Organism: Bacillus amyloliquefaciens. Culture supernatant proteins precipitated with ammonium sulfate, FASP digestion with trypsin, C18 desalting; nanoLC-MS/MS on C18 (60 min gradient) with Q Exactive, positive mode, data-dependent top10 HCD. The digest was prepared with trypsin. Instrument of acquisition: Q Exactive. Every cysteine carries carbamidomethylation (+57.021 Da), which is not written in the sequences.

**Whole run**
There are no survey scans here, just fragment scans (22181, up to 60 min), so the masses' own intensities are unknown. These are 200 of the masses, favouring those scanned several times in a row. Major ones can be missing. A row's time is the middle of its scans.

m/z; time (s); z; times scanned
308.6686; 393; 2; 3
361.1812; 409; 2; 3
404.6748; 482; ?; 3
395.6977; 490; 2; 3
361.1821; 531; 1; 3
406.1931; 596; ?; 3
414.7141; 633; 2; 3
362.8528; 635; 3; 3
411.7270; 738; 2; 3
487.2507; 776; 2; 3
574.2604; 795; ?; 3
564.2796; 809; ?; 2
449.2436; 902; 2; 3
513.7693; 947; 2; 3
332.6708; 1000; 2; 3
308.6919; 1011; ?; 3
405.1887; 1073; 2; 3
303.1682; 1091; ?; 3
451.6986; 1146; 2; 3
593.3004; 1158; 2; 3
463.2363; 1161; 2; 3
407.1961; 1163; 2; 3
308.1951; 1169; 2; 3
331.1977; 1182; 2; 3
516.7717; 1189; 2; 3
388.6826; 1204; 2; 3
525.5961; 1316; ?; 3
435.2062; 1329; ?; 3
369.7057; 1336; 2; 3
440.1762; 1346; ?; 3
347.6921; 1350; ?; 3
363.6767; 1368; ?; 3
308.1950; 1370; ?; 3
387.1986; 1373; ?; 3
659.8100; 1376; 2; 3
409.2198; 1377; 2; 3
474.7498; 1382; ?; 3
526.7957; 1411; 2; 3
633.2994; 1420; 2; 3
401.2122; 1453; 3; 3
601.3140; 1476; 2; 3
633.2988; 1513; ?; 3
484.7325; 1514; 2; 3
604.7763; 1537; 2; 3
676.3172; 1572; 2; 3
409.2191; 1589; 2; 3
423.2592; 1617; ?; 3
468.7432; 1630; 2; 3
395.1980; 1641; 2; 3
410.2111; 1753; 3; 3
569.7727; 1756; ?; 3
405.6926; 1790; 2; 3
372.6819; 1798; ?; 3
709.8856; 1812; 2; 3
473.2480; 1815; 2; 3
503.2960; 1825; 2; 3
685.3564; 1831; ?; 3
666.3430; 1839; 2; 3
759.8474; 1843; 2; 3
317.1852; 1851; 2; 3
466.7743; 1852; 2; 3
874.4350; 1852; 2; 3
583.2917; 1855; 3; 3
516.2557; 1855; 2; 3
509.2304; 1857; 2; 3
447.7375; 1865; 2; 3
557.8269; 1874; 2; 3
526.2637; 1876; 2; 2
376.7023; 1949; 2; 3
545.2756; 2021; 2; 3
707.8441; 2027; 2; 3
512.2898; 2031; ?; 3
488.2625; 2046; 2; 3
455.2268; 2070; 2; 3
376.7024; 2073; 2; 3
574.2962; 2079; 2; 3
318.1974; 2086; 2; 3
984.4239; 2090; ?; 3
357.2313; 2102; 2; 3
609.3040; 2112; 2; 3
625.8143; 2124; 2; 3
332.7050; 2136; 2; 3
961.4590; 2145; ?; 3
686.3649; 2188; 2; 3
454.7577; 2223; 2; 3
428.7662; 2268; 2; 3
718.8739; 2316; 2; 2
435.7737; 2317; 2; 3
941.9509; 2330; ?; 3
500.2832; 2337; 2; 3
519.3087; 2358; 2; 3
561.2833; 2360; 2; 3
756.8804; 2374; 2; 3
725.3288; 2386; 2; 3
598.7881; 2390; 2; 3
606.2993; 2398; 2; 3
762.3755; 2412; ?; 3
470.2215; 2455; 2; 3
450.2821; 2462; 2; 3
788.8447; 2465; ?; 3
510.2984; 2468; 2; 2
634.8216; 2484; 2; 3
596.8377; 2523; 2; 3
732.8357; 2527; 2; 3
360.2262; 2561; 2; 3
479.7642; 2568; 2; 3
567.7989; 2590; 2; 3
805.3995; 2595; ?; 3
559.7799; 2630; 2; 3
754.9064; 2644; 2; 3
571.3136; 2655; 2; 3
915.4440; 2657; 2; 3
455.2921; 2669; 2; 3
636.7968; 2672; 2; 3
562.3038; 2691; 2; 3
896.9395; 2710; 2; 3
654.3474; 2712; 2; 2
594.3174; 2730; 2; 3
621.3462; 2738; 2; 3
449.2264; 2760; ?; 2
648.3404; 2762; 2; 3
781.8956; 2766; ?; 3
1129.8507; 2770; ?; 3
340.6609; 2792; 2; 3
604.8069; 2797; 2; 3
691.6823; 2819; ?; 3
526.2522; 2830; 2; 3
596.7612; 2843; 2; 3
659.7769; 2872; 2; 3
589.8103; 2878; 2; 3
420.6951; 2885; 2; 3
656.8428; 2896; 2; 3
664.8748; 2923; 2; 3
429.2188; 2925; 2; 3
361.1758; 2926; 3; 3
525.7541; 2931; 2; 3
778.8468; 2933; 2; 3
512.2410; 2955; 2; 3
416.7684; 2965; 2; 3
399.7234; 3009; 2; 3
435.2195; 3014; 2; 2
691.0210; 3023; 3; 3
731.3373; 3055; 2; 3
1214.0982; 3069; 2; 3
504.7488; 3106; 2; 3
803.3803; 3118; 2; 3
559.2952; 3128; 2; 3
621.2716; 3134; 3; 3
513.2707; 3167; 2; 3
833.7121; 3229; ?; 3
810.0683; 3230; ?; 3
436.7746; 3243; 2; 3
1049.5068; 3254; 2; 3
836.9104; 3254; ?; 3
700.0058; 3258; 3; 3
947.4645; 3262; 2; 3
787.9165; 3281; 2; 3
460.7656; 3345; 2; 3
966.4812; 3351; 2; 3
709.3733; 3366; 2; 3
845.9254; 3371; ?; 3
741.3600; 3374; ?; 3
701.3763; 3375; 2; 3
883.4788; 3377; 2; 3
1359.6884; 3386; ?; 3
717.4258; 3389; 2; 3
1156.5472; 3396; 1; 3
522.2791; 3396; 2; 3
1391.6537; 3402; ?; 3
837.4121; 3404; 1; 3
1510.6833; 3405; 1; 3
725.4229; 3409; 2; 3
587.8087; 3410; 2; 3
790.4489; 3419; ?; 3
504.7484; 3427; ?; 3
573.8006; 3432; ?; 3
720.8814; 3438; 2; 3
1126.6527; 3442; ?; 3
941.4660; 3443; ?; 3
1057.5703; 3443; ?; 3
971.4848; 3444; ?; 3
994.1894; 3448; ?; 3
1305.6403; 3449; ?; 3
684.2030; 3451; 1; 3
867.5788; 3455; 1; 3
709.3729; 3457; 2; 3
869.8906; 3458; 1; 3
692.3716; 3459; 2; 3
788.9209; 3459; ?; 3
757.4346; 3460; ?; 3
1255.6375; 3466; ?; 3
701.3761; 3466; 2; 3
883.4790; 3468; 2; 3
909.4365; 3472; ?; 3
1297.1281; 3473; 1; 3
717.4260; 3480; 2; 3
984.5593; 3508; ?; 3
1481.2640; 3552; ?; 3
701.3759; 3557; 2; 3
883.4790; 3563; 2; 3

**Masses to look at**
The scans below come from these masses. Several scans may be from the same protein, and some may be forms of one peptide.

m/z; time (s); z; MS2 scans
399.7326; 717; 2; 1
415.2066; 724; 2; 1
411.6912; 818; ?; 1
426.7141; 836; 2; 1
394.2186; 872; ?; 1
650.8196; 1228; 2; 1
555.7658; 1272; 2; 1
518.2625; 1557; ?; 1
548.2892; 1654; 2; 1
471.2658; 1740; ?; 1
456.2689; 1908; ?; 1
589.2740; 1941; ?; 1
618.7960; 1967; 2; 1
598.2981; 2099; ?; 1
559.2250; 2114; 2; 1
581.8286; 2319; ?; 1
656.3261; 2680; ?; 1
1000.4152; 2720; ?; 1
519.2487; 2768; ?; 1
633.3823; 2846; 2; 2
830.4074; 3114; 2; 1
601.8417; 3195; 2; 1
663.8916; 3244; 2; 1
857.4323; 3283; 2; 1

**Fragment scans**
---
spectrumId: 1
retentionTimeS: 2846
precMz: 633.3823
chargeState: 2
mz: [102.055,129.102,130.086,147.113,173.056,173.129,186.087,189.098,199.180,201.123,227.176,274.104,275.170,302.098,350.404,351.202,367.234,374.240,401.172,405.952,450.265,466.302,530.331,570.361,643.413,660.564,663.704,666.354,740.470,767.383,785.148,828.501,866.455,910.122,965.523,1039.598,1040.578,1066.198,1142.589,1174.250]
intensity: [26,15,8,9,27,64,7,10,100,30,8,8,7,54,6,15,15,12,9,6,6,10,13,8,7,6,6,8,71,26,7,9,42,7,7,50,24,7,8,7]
Annotated peaks: 147.113 -> y1; 275.170 -> y3; 374.240 -> y4; 530.331 -> y6; 643.413 -> y7; 740.470 -> y8; 1039.598 -> y12; 227.176 -> b2; 129.102 -> y1-H2O; 130.086 -> y1-NH3; 199.180 -> a2; 367.234 -> int. PLGV; 466.302 -> int. PLGVV
What it could be: {"IIGGGQPLGVVAGK": 0.99}

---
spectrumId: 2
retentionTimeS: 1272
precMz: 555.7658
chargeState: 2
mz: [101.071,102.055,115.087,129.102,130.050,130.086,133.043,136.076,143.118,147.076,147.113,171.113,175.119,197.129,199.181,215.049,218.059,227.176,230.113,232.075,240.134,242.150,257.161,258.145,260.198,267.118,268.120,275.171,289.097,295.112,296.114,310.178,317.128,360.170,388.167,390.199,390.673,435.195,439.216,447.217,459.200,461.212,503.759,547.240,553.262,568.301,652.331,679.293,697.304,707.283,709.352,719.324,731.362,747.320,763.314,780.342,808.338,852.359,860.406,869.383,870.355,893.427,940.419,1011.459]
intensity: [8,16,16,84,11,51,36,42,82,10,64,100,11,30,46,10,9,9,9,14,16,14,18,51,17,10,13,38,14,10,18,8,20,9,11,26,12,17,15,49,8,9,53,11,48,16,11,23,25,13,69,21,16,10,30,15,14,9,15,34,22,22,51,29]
Annotated peaks: 147.113 -> y1; 275.171 -> y2; 390.199 -> y3; 553.262 -> y4; 652.331 -> y5; 709.352 -> y6; 869.383 -> y7; 435.195 -> y7(2+); 940.419 -> y8; 1011.459 -> y9; 171.113 -> b2; 242.150 -> b3; 459.200 -> b5; 129.102 -> y1-H2O; 130.086 -> y1-NH3; 257.161 -> y2-H2O; 258.145 -> y2-NH3; 852.359 -> y7-NH3; 143.118 -> a2; 218.059 -> int. CG; 232.075 -> int. AC; 289.097 -> int. ACG; 317.128 -> int. CGV; 388.167 -> int. ACGV; 101.071 -> immonium Q; 133.043 -> immonium C(cam); 136.076 -> immonium Y
What it could be: {"VAACGVYDQK": 0.99}

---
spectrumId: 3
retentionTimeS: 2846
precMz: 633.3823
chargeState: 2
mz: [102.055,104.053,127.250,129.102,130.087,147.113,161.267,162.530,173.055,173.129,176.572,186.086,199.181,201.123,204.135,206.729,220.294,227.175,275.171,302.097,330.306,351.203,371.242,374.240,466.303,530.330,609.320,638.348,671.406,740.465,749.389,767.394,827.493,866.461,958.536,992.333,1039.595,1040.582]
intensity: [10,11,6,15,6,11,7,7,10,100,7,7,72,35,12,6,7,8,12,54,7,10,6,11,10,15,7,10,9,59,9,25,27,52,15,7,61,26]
The same precursor as scan 1 and at about the same time. Shared peaks include scan 1's b2, y1, y3, y4, y6, y8 and y12.
Annotated peaks: 147.113 -> y1; 204.135 -> y2; 275.171 -> y3; 374.240 -> y4; 530.330 -> y6; 740.465 -> y8; 1039.595 -> y12; 227.175 -> b2; 129.102 -> y1-H2O; 130.087 -> y1-NH3; 199.181 -> a2; 466.303 -> int. PLGVV
What it could be: {"IIGGGQPLGVVAGK": 0.99}

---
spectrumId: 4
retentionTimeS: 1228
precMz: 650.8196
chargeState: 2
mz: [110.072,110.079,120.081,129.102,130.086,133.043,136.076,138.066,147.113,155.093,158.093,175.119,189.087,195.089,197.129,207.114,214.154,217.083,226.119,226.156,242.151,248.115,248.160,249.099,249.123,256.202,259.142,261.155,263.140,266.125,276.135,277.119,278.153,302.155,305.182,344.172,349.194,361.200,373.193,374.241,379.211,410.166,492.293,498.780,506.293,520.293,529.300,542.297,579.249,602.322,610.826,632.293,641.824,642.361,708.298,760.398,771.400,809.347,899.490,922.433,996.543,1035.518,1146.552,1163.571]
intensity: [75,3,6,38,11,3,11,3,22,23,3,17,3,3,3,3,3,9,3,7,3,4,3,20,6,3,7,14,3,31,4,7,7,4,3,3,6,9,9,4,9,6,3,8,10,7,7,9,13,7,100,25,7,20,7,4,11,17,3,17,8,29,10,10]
Annotated peaks: 147.113 -> y1; 248.160 -> y2; 305.182 -> y3; 579.249 -> y5; 708.298 -> y6; 809.347 -> y7; 922.433 -> y8; 1035.518 -> y9; 1163.571 -> y10; 266.125 -> b2; 379.211 -> b3; 492.293 -> b4; 129.102 -> y1-H2O; 130.086 -> y1-NH3; 1146.552 -> y10-NH3; 248.115 -> b2-H2O; 249.099 -> b2-NH3; 361.200 -> b3-H2O; 214.154 -> int. QL-CO; 242.151 -> int. QL; 110.072 -> immonium H; 133.043 -> immonium C(cam)
What it could be: {"HQLLTECNGTK": 0.99}

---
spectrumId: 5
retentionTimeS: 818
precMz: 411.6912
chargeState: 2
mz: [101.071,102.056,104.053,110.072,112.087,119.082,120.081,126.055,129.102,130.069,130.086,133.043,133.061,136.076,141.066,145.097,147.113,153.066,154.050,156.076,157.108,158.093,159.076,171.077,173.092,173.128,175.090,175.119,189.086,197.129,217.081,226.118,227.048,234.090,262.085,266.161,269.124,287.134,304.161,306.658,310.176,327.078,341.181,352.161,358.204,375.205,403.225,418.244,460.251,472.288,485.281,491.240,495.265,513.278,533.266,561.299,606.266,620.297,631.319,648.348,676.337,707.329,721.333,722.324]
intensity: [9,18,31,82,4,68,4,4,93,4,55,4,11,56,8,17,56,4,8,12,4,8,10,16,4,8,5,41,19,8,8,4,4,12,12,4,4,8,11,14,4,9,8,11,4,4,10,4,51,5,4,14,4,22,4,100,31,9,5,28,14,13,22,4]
Annotated peaks: 175.119 -> y1; 304.161 -> y2; 460.251 -> y4; 561.299 -> y5; 721.333 -> y6; 262.085 -> b2; 157.108 -> y1-H2O; 158.093 -> y1-NH3; 287.134 -> y2-NH3; 352.161 -> y6-H2O(2+); 234.090 -> a2; 102.056 -> immonium E; 112.087 -> immonium R-NH3; 133.043 -> immonium C(cam)
What it could be: {"TCTGVER": 0.99}

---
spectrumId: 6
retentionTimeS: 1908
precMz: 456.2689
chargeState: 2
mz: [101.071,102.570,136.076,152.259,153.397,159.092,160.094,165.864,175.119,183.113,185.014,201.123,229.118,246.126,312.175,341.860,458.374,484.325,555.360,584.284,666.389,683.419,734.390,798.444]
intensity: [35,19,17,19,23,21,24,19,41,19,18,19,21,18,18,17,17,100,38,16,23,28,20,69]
Annotated peaks: 175.119 -> y1; 484.325 -> y4; 555.360 -> y5; 683.419 -> y6; 798.444 -> y7; 229.118 -> b2; 666.389 -> y6-NH3; 201.123 -> a2; 101.071 -> immonium Q
What it could be: {"LDQAPLVR": 0.99}

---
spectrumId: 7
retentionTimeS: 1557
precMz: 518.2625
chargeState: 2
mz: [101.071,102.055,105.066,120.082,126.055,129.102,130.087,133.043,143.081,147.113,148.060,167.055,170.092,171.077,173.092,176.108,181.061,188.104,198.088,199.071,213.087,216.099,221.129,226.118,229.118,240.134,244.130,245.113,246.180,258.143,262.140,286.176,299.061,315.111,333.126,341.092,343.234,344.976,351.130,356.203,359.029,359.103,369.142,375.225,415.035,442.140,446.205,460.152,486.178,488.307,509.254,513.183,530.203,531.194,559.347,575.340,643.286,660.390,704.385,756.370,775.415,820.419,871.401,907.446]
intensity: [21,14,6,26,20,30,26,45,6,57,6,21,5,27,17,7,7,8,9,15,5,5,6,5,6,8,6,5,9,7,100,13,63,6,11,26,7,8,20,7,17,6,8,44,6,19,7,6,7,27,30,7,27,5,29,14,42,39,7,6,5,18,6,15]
Annotated peaks: 147.113 -> y1; 262.140 -> y2; 375.225 -> y3; 488.307 -> y4; 559.347 -> y5; 660.390 -> y6; 820.419 -> y7; 907.446 -> y8; 216.099 -> b2; 129.102 -> y1-H2O; 130.087 -> y1-NH3; 244.130 -> y2-H2O; 245.113 -> y2-NH3; 198.088 -> b2-H2O; 199.071 -> b2-NH3; 359.103 -> b3-NH3; 460.152 -> b4-NH3; 530.203 -> b5-H2O; 531.194 -> b5-NH3; 643.286 -> b6-H2O; 756.370 -> b7-H2O; 871.401 -> b8-H2O; 101.071 -> a1; 188.104 -> a2; 509.254 -> precursor-H2O(2+); 173.092 -> int. TA; 229.118 -> int. ID; 286.176 -> int. TAL; 446.205 -> int. CTAL; 133.043 -> immonium C(cam)
What it could be: {"QSCTALIDK": 0.99}

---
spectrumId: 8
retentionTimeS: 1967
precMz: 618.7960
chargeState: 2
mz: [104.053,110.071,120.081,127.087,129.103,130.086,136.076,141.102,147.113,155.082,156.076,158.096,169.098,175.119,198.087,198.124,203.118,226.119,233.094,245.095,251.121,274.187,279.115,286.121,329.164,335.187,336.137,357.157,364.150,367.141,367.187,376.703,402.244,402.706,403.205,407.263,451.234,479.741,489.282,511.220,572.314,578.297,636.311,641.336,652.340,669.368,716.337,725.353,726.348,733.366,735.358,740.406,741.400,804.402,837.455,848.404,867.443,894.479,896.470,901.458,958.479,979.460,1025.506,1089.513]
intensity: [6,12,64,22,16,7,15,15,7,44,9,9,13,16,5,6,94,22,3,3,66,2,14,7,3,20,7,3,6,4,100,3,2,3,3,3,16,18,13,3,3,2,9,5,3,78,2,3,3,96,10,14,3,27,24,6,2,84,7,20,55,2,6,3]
Annotated peaks: 175.119 -> y1; 274.187 -> y2; 402.244 -> y3; 489.282 -> y4; 636.311 -> y5; 733.366 -> y6; 367.187 -> y6(2+); 804.402 -> y7; 402.706 -> y7(2+); 901.458 -> y8; 451.234 -> y8(2+); 958.479 -> y9; 479.741 -> y9(2+); 1089.513 -> y10; 279.115 -> b2; 336.137 -> b3; 572.314 -> y5-CH4SO; 669.368 -> y6-CH4SO; 716.337 -> y6-NH3; 335.187 -> y6-CH4SO(2+); 740.406 -> y7-CH4SO; 837.455 -> y8-CH4SO; 894.479 -> y9-CH4SO; 251.121 -> a2; 127.087 -> int. GP-CO; 141.102 -> int. PA-CO; 155.082 -> int. GP; 169.098 -> int. PA; 226.119 -> int. GPA; 245.095 -> int. PM(ox); 286.121 -> int. MGP; 357.157 -> int. MGPA; 104.053 -> immonium M; 120.081 -> immonium F
What it could be: {"FMGPAPM(ox)SQVR": 0.99}

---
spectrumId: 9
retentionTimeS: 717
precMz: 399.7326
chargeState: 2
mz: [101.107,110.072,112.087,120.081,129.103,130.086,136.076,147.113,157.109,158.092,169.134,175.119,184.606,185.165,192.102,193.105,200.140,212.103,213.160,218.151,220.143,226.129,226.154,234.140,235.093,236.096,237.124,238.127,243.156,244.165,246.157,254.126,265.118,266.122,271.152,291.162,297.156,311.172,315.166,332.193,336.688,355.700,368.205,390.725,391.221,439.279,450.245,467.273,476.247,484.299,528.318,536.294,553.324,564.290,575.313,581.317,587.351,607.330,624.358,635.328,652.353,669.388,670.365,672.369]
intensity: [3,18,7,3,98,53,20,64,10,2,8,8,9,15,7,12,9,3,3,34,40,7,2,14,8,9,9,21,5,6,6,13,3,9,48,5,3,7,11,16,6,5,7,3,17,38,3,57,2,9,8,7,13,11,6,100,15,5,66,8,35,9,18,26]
Annotated peaks: 147.113 -> y1; 218.151 -> y2; 332.193 -> y3; 528.318 -> y5; 271.152 -> b2; 368.205 -> b3; 467.273 -> b4; 234.140 -> b4(2+); 581.317 -> b5; 291.162 -> b5(2+); 652.353 -> b6; 129.103 -> y1-H2O; 130.086 -> y1-NH3; 200.140 -> y2-H2O; 315.166 -> y3-NH3; 254.126 -> b2-NH3; 450.245 -> b4-NH3; 564.290 -> b5-NH3; 635.328 -> b6-NH3; 243.156 -> a2; 439.279 -> a4; 553.324 -> a5; 624.358 -> a6; 390.725 -> precursor-H2O(2+); 391.221 -> precursor-NH3(2+); 212.103 -> int. NP; 311.172 -> int. NPV; 101.107 -> immonium K; 112.087 -> immonium R-NH3
What it could be: {"RNPVNAK": 0.99}

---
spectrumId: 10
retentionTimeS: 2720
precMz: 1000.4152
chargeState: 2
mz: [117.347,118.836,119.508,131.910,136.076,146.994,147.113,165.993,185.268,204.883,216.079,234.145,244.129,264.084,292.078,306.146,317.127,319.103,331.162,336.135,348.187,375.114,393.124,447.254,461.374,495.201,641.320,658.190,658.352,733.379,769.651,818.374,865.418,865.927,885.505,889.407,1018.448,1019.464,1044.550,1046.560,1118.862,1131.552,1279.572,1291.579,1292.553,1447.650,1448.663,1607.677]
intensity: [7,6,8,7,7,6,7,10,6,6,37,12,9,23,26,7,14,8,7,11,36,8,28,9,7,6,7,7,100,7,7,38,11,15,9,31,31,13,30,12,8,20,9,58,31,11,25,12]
Annotated peaks: 147.113 -> y1; 234.145 -> y2; 348.187 -> y3; 447.254 -> y4; 658.352 -> y6; 818.374 -> y7; 889.407 -> y8; 1018.448 -> y9; 1131.552 -> y10; 1291.579 -> y11; 1447.650 -> y13; 1607.677 -> y14; 292.078 -> b2; 393.124 -> b3; 331.162 -> y3-NH3; 641.320 -> y6-NH3; 375.114 -> b3-H2O; 264.084 -> a2; 317.127 -> int. CGV
What it could be: {"CMTCGVCLEACPNVNSK": 0.99}

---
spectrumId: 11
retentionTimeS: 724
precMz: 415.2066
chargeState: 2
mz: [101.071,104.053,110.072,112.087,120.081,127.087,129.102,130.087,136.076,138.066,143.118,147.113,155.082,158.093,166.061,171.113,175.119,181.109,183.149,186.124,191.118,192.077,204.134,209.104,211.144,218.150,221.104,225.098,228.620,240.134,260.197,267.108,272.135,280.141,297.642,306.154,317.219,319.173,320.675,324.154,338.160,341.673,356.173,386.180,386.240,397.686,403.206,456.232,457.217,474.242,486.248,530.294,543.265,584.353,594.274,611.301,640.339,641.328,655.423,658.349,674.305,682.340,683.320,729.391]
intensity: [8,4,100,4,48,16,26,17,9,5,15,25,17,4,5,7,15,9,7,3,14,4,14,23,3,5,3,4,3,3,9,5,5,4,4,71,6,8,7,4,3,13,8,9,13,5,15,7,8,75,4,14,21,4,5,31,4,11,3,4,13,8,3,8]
Annotated peaks: 175.119 -> y1; 403.206 -> y3; 474.242 -> y4; 611.301 -> y5; 306.154 -> y5(2+); 682.340 -> y6; 341.673 -> y6(2+); 356.173 -> b3; 158.093 -> y1-NH3; 272.135 -> y2-NH3; 386.180 -> y3-NH3; 457.217 -> y4-NH3; 594.274 -> y5-NH3; 297.642 -> y5-NH3(2+); 338.160 -> b3-H2O; 191.118 -> a2; 181.109 -> int. AH-CO; 209.104 -> int. AH; 280.141 -> int. AHA; 110.072 -> immonium H; 112.087 -> immonium R-NH3; 120.081 -> immonium F
What it could be: {"FAHANNR": 0.99}
Further peaks fit a co-eluting peptide: GPMSHGSR (2+, m/z 414.69): 155.082 -> b2; 319.173 -> y3; 456.232 -> y4; 543.265 -> y5; 674.305 -> y6

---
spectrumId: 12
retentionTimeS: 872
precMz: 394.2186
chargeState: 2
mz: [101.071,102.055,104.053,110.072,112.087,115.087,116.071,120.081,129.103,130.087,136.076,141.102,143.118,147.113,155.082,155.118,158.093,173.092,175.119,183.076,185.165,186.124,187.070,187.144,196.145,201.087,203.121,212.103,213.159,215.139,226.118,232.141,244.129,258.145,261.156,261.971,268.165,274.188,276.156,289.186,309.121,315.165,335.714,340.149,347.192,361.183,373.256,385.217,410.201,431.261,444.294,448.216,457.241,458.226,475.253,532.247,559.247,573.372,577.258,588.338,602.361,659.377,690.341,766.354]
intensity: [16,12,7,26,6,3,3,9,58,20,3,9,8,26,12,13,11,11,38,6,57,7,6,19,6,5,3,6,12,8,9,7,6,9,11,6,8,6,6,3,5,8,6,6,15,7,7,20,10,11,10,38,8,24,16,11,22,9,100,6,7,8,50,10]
Annotated peaks: 147.113 -> y1; 261.156 -> y2; 431.261 -> y4; 659.377 -> y6; 129.103 -> y1-H2O; 130.087 -> y1-NH3; 244.129 -> y2-NH3; 340.149 -> b3-NH3; 410.201 -> b4-H2O; 101.071 -> a1; 385.217 -> precursor-H2O(2+); 102.055 -> immonium E
What it could be: {"QEVAVNK": 0.75}

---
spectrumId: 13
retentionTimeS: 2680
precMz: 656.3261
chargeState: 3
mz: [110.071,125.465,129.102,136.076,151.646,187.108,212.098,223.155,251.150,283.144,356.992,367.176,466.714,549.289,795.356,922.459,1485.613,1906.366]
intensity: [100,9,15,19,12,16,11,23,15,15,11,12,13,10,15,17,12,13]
Annotated peaks: 922.459 -> y7; 251.150 -> b2; 795.356 -> b7; 466.714 -> b8(2+); 129.102 -> y1-H2O; 223.155 -> a2; 110.071 -> immonium H; 136.076 -> immonium Y
What it could be: {"HLQTEGEHLYEQLNQK": 0.90}

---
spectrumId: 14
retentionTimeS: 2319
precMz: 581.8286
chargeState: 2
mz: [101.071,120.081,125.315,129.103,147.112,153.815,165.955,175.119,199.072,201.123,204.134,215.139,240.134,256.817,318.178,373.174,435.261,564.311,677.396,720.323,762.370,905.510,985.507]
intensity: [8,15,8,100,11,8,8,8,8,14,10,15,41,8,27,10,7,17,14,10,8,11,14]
Annotated peaks: 147.112 -> y1; 204.134 -> y2; 318.178 -> y3; 564.311 -> y5; 677.396 -> y6; 905.510 -> y8; 373.174 -> b3; 129.103 -> y1-H2O; 240.134 -> b2-H2O; 120.081 -> immonium F
What it could be: {"EKDIIFVNGK": 0.99}

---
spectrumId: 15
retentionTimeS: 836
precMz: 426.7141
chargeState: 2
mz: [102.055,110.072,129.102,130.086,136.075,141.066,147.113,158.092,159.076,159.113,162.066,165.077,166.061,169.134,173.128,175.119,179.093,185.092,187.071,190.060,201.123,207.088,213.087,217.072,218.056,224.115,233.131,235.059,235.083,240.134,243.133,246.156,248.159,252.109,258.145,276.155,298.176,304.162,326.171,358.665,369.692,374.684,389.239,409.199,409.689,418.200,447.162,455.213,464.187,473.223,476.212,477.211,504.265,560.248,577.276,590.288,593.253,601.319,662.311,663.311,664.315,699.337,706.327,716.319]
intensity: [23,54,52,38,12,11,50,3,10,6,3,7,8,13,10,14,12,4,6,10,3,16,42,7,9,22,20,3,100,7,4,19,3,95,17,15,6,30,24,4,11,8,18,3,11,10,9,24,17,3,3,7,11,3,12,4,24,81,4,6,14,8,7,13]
Annotated peaks: 147.113 -> y1; 276.155 -> y2; 389.239 -> y3; 504.265 -> y4; 601.319 -> y5; 369.692 -> y6(2+); 252.109 -> b2; 464.187 -> b4; 577.276 -> b5; 129.102 -> y1-H2O; 130.086 -> y1-NH3; 258.145 -> y2-H2O; 235.083 -> b2-NH3; 447.162 -> b4-NH3; 560.248 -> b5-NH3; 224.115 -> a2; 418.200 -> precursor-NH3(2+); 185.092 -> int. PD-CO; 213.087 -> int. PD; 243.133 -> int. IE; 326.171 -> int. PDI; 455.213 -> int. PDIE; 102.055 -> immonium E; 110.072 -> immonium H
What it could be: {"NHPDIEK": 0.99}

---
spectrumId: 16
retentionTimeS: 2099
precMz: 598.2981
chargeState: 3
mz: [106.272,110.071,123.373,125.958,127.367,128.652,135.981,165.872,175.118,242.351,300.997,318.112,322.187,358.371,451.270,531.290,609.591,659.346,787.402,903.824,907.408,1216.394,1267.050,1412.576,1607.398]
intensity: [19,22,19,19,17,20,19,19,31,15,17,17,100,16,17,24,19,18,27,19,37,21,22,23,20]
Annotated peaks: 175.118 -> y1; 531.290 -> y4; 659.346 -> y5; 787.402 -> y6; 451.270 -> b4; 907.408 -> b8; 110.071 -> immonium H
What it could be: {"TVIHPDDEVQQVQER": 0.90}

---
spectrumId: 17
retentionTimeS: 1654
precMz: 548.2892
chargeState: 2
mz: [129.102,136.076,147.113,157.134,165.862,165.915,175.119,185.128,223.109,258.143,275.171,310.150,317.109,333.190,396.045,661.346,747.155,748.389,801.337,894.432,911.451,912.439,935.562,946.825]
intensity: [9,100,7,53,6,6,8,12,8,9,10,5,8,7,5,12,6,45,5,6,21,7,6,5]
Annotated peaks: 147.113 -> y1; 275.171 -> y2; 661.346 -> y6; 748.389 -> y7; 911.451 -> y8; 185.128 -> b2; 129.102 -> y1-H2O; 258.143 -> y2-NH3; 894.432 -> y8-NH3; 157.134 -> a2; 136.076 -> immonium Y
What it could be: {"ALYSGETVQK": 0.85}

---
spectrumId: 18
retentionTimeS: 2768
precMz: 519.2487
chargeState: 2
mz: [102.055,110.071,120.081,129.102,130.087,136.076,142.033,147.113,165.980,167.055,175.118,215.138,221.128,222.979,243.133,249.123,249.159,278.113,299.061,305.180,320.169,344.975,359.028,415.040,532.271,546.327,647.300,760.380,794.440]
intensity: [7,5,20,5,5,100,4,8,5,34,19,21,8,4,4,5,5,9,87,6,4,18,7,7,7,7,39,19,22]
Annotated peaks: 175.118 -> y1; 532.271 -> y4; 647.300 -> y5; 760.380 -> y6; 278.113 -> b3; 102.055 -> immonium E; 136.076 -> immonium Y
What it could be: {"GGYLDEIDR": 0.85}

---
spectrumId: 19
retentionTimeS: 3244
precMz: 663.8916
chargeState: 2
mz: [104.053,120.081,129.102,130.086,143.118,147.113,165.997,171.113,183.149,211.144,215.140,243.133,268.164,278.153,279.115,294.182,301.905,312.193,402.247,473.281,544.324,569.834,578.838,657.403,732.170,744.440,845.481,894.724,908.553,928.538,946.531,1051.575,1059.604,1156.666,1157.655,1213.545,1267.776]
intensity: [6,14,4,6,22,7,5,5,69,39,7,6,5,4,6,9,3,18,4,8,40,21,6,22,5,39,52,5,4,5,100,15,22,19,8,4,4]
Annotated peaks: 402.247 -> y3; 473.281 -> y4; 544.324 -> y5; 657.403 -> y6; 744.440 -> y7; 845.481 -> y8; 946.531 -> y9; 1059.604 -> y10; 1156.666 -> y11; 578.838 -> y11(2+); 171.113 -> b2; 268.164 -> b3; 928.538 -> y9-H2O; 569.834 -> y11-H2O(2+); 143.118 -> a2; 183.149 -> int. IP-CO; 211.144 -> int. IP; 215.140 -> int. LT; 294.182 -> int. PLT-H2O; 312.193 -> int. PLT
What it could be: {"GIPLTTSIAALNR": 0.99}

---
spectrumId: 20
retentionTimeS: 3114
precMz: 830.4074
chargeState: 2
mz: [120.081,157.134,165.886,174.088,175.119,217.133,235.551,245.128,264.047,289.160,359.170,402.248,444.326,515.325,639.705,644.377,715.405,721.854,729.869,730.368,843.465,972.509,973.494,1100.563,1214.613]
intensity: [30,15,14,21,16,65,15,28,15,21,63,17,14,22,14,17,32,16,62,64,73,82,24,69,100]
Annotated peaks: 175.119 -> y1; 289.160 -> y2; 402.248 -> y3; 515.325 -> y4; 644.377 -> y5; 715.405 -> y6; 843.465 -> y7; 972.509 -> y8; 1100.563 -> y9; 1214.613 -> y10; 729.869 -> y12(2+); 174.088 -> a2; 217.133 -> int. PF-CO; 245.128 -> int. PF; 359.170 -> int. PFN; 120.081 -> immonium F; 730.368 -> y12(2+) iso1
What it could be: {"NSPFNQEQAELLNR": 0.99}

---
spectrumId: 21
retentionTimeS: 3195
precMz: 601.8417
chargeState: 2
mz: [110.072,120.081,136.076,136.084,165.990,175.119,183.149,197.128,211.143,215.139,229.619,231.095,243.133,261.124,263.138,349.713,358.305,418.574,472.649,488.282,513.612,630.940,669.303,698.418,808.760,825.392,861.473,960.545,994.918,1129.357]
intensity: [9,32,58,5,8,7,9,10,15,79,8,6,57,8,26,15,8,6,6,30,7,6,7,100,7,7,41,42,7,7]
Annotated peaks: 175.119 -> y1; 488.282 -> y4; 698.418 -> y6; 349.713 -> y6(2+); 861.473 -> y7; 960.545 -> y8; 243.133 -> b2; 215.139 -> a2; 183.149 -> int. PI-CO; 211.143 -> int. PI; 261.124 -> int. YP; 263.138 -> int. VY; 136.076 -> immonium Y
What it could be: {"EIVYPIIAER": 0.99}

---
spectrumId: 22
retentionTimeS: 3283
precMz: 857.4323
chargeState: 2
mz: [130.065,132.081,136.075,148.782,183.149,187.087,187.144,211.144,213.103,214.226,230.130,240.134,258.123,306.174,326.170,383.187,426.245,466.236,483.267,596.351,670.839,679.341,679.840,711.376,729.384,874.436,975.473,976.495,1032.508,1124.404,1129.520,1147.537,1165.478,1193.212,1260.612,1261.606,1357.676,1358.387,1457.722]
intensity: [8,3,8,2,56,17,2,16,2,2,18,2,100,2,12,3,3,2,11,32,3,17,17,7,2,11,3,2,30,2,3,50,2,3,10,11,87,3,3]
Annotated peaks: 426.245 -> y4; 483.267 -> y5; 596.351 -> y6; 711.376 -> y7; 874.436 -> y8; 1032.508 -> y10; 1147.537 -> y11; 1260.612 -> y12; 1357.676 -> y13; 679.341 -> y13(2+); 258.123 -> b2; 466.236 -> y5-NH3; 1129.520 -> y11-H2O; 230.130 -> a2; 183.149 -> int. PI-CO; 211.144 -> int. PI; 326.170 -> int. PID; 136.075 -> immonium Y; 679.840 -> y13(2+) iso1; 1261.606 -> y12 iso1
What it could be: {"AWVPIDGTYDLGPGPR": 0.99}

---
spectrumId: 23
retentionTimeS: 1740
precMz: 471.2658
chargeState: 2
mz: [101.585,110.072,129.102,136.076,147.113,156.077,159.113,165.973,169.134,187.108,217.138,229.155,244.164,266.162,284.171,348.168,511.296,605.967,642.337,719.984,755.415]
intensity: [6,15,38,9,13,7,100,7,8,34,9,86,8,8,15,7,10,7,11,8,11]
Annotated peaks: 147.113 -> y1; 284.171 -> y2; 511.296 -> y4; 642.337 -> y5; 755.415 -> y6; 187.108 -> b2; 129.102 -> y1-H2O; 266.162 -> y2-H2O; 159.113 -> a2; 110.072 -> immonium H
What it could be: {"SVLMLNHK": 0.99}

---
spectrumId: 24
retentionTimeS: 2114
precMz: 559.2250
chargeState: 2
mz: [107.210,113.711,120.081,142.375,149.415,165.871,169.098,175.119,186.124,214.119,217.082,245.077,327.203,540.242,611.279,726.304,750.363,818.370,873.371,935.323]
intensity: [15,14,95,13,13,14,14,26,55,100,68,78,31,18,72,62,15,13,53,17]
Annotated peaks: 175.119 -> y1; 540.242 -> y4; 611.279 -> y5; 726.304 -> y6; 873.371 -> y7; 245.077 -> b2; 217.082 -> a2; 120.081 -> immonium F
What it could be: {"DEFDAYSDR": 0.99}

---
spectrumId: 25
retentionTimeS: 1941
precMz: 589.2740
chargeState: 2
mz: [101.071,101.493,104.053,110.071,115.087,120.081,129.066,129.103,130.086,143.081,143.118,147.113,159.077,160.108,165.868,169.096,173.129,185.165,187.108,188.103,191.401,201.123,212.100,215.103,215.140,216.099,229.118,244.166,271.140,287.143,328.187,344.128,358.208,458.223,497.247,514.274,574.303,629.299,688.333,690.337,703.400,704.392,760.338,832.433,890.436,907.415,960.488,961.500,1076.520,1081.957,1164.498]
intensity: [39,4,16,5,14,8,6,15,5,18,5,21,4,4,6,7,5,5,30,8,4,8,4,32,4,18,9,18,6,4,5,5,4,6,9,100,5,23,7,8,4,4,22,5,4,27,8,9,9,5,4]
Annotated peaks: 514.274 -> y4; 629.299 -> y5; 760.338 -> y6; 907.415 -> y7; 143.081 -> b2; 271.140 -> b3; 497.247 -> y4-NH3; 115.087 -> a2; 344.128 -> int. MDP; 101.071 -> immonium Q; 104.053 -> immonium M; 120.081 -> immonium F
What it could be: {"AAQFMDPNQR": 0.99}

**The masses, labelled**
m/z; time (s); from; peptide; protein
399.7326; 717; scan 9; RNPVNAK; sdhB
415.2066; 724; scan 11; FAHANNR; bamA
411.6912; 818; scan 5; TCTGVER; bamA
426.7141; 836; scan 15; NHPDIEK; bamA
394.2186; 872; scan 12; QEVAVNK (uncertain); assimilatory sulfite reductase (NADPH) (A0A291PNC0), if the peptide is right
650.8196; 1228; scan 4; HQLLTECNGTK; bamA
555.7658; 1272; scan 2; VAACGVYDQK; bamA
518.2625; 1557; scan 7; QSCTALIDK; sdhB
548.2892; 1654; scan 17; ALYSGETVQK; bamA
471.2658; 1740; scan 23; SVLMLNHK; bamA
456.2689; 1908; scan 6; LDQAPLVR; bamA
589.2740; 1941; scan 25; AAQFMDPNQR; a variant or close relative of bamA
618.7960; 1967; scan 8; FMGPAPM(ox)SQVR; sdhB
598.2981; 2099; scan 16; TVIHPDDEVQQVQER; bamA
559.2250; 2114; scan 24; DEFDAYSDR; bamA
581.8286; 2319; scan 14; EKDIIFVNGK; bamA
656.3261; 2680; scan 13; HLQTEGEHLYEQLNQK; bamA
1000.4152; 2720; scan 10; CMTCGVCLEACPNVNSK; sdhB
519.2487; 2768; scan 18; GGYLDEIDR; bamA
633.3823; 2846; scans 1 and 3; IIGGGQPLGVVAGK; bamA
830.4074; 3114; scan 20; NSPFNQEQAELLNR; assimilatory sulfite reductase (NADPH) (A0A291PNC0)
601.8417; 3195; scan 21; EIVYPIIAER; bamA
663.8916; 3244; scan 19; GIPLTTSIAALNR; sdhB
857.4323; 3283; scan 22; AWVPIDGTYDLGPGPR; sdhB

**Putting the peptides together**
- Scans 1, 2, 3, 4, 5, 6, 11, 13, 14, 15, 16, 17, 18, 21, 23, 24 and 25: 16 peptides of Bacillomycin D hybrid PKS/NRPS BamA (bamA, A0AAP3YFX1) or of its close relatives.
- Scans 7, 8, 9, 10, 19 and 22: 6 peptides of succinate dehydrogenase (sdhB, A0A9Q3QIZ4). These scans cover residues 44-50, 81-89, 124-139, 154-170, 173-183 and 224-236 of its 252 residues.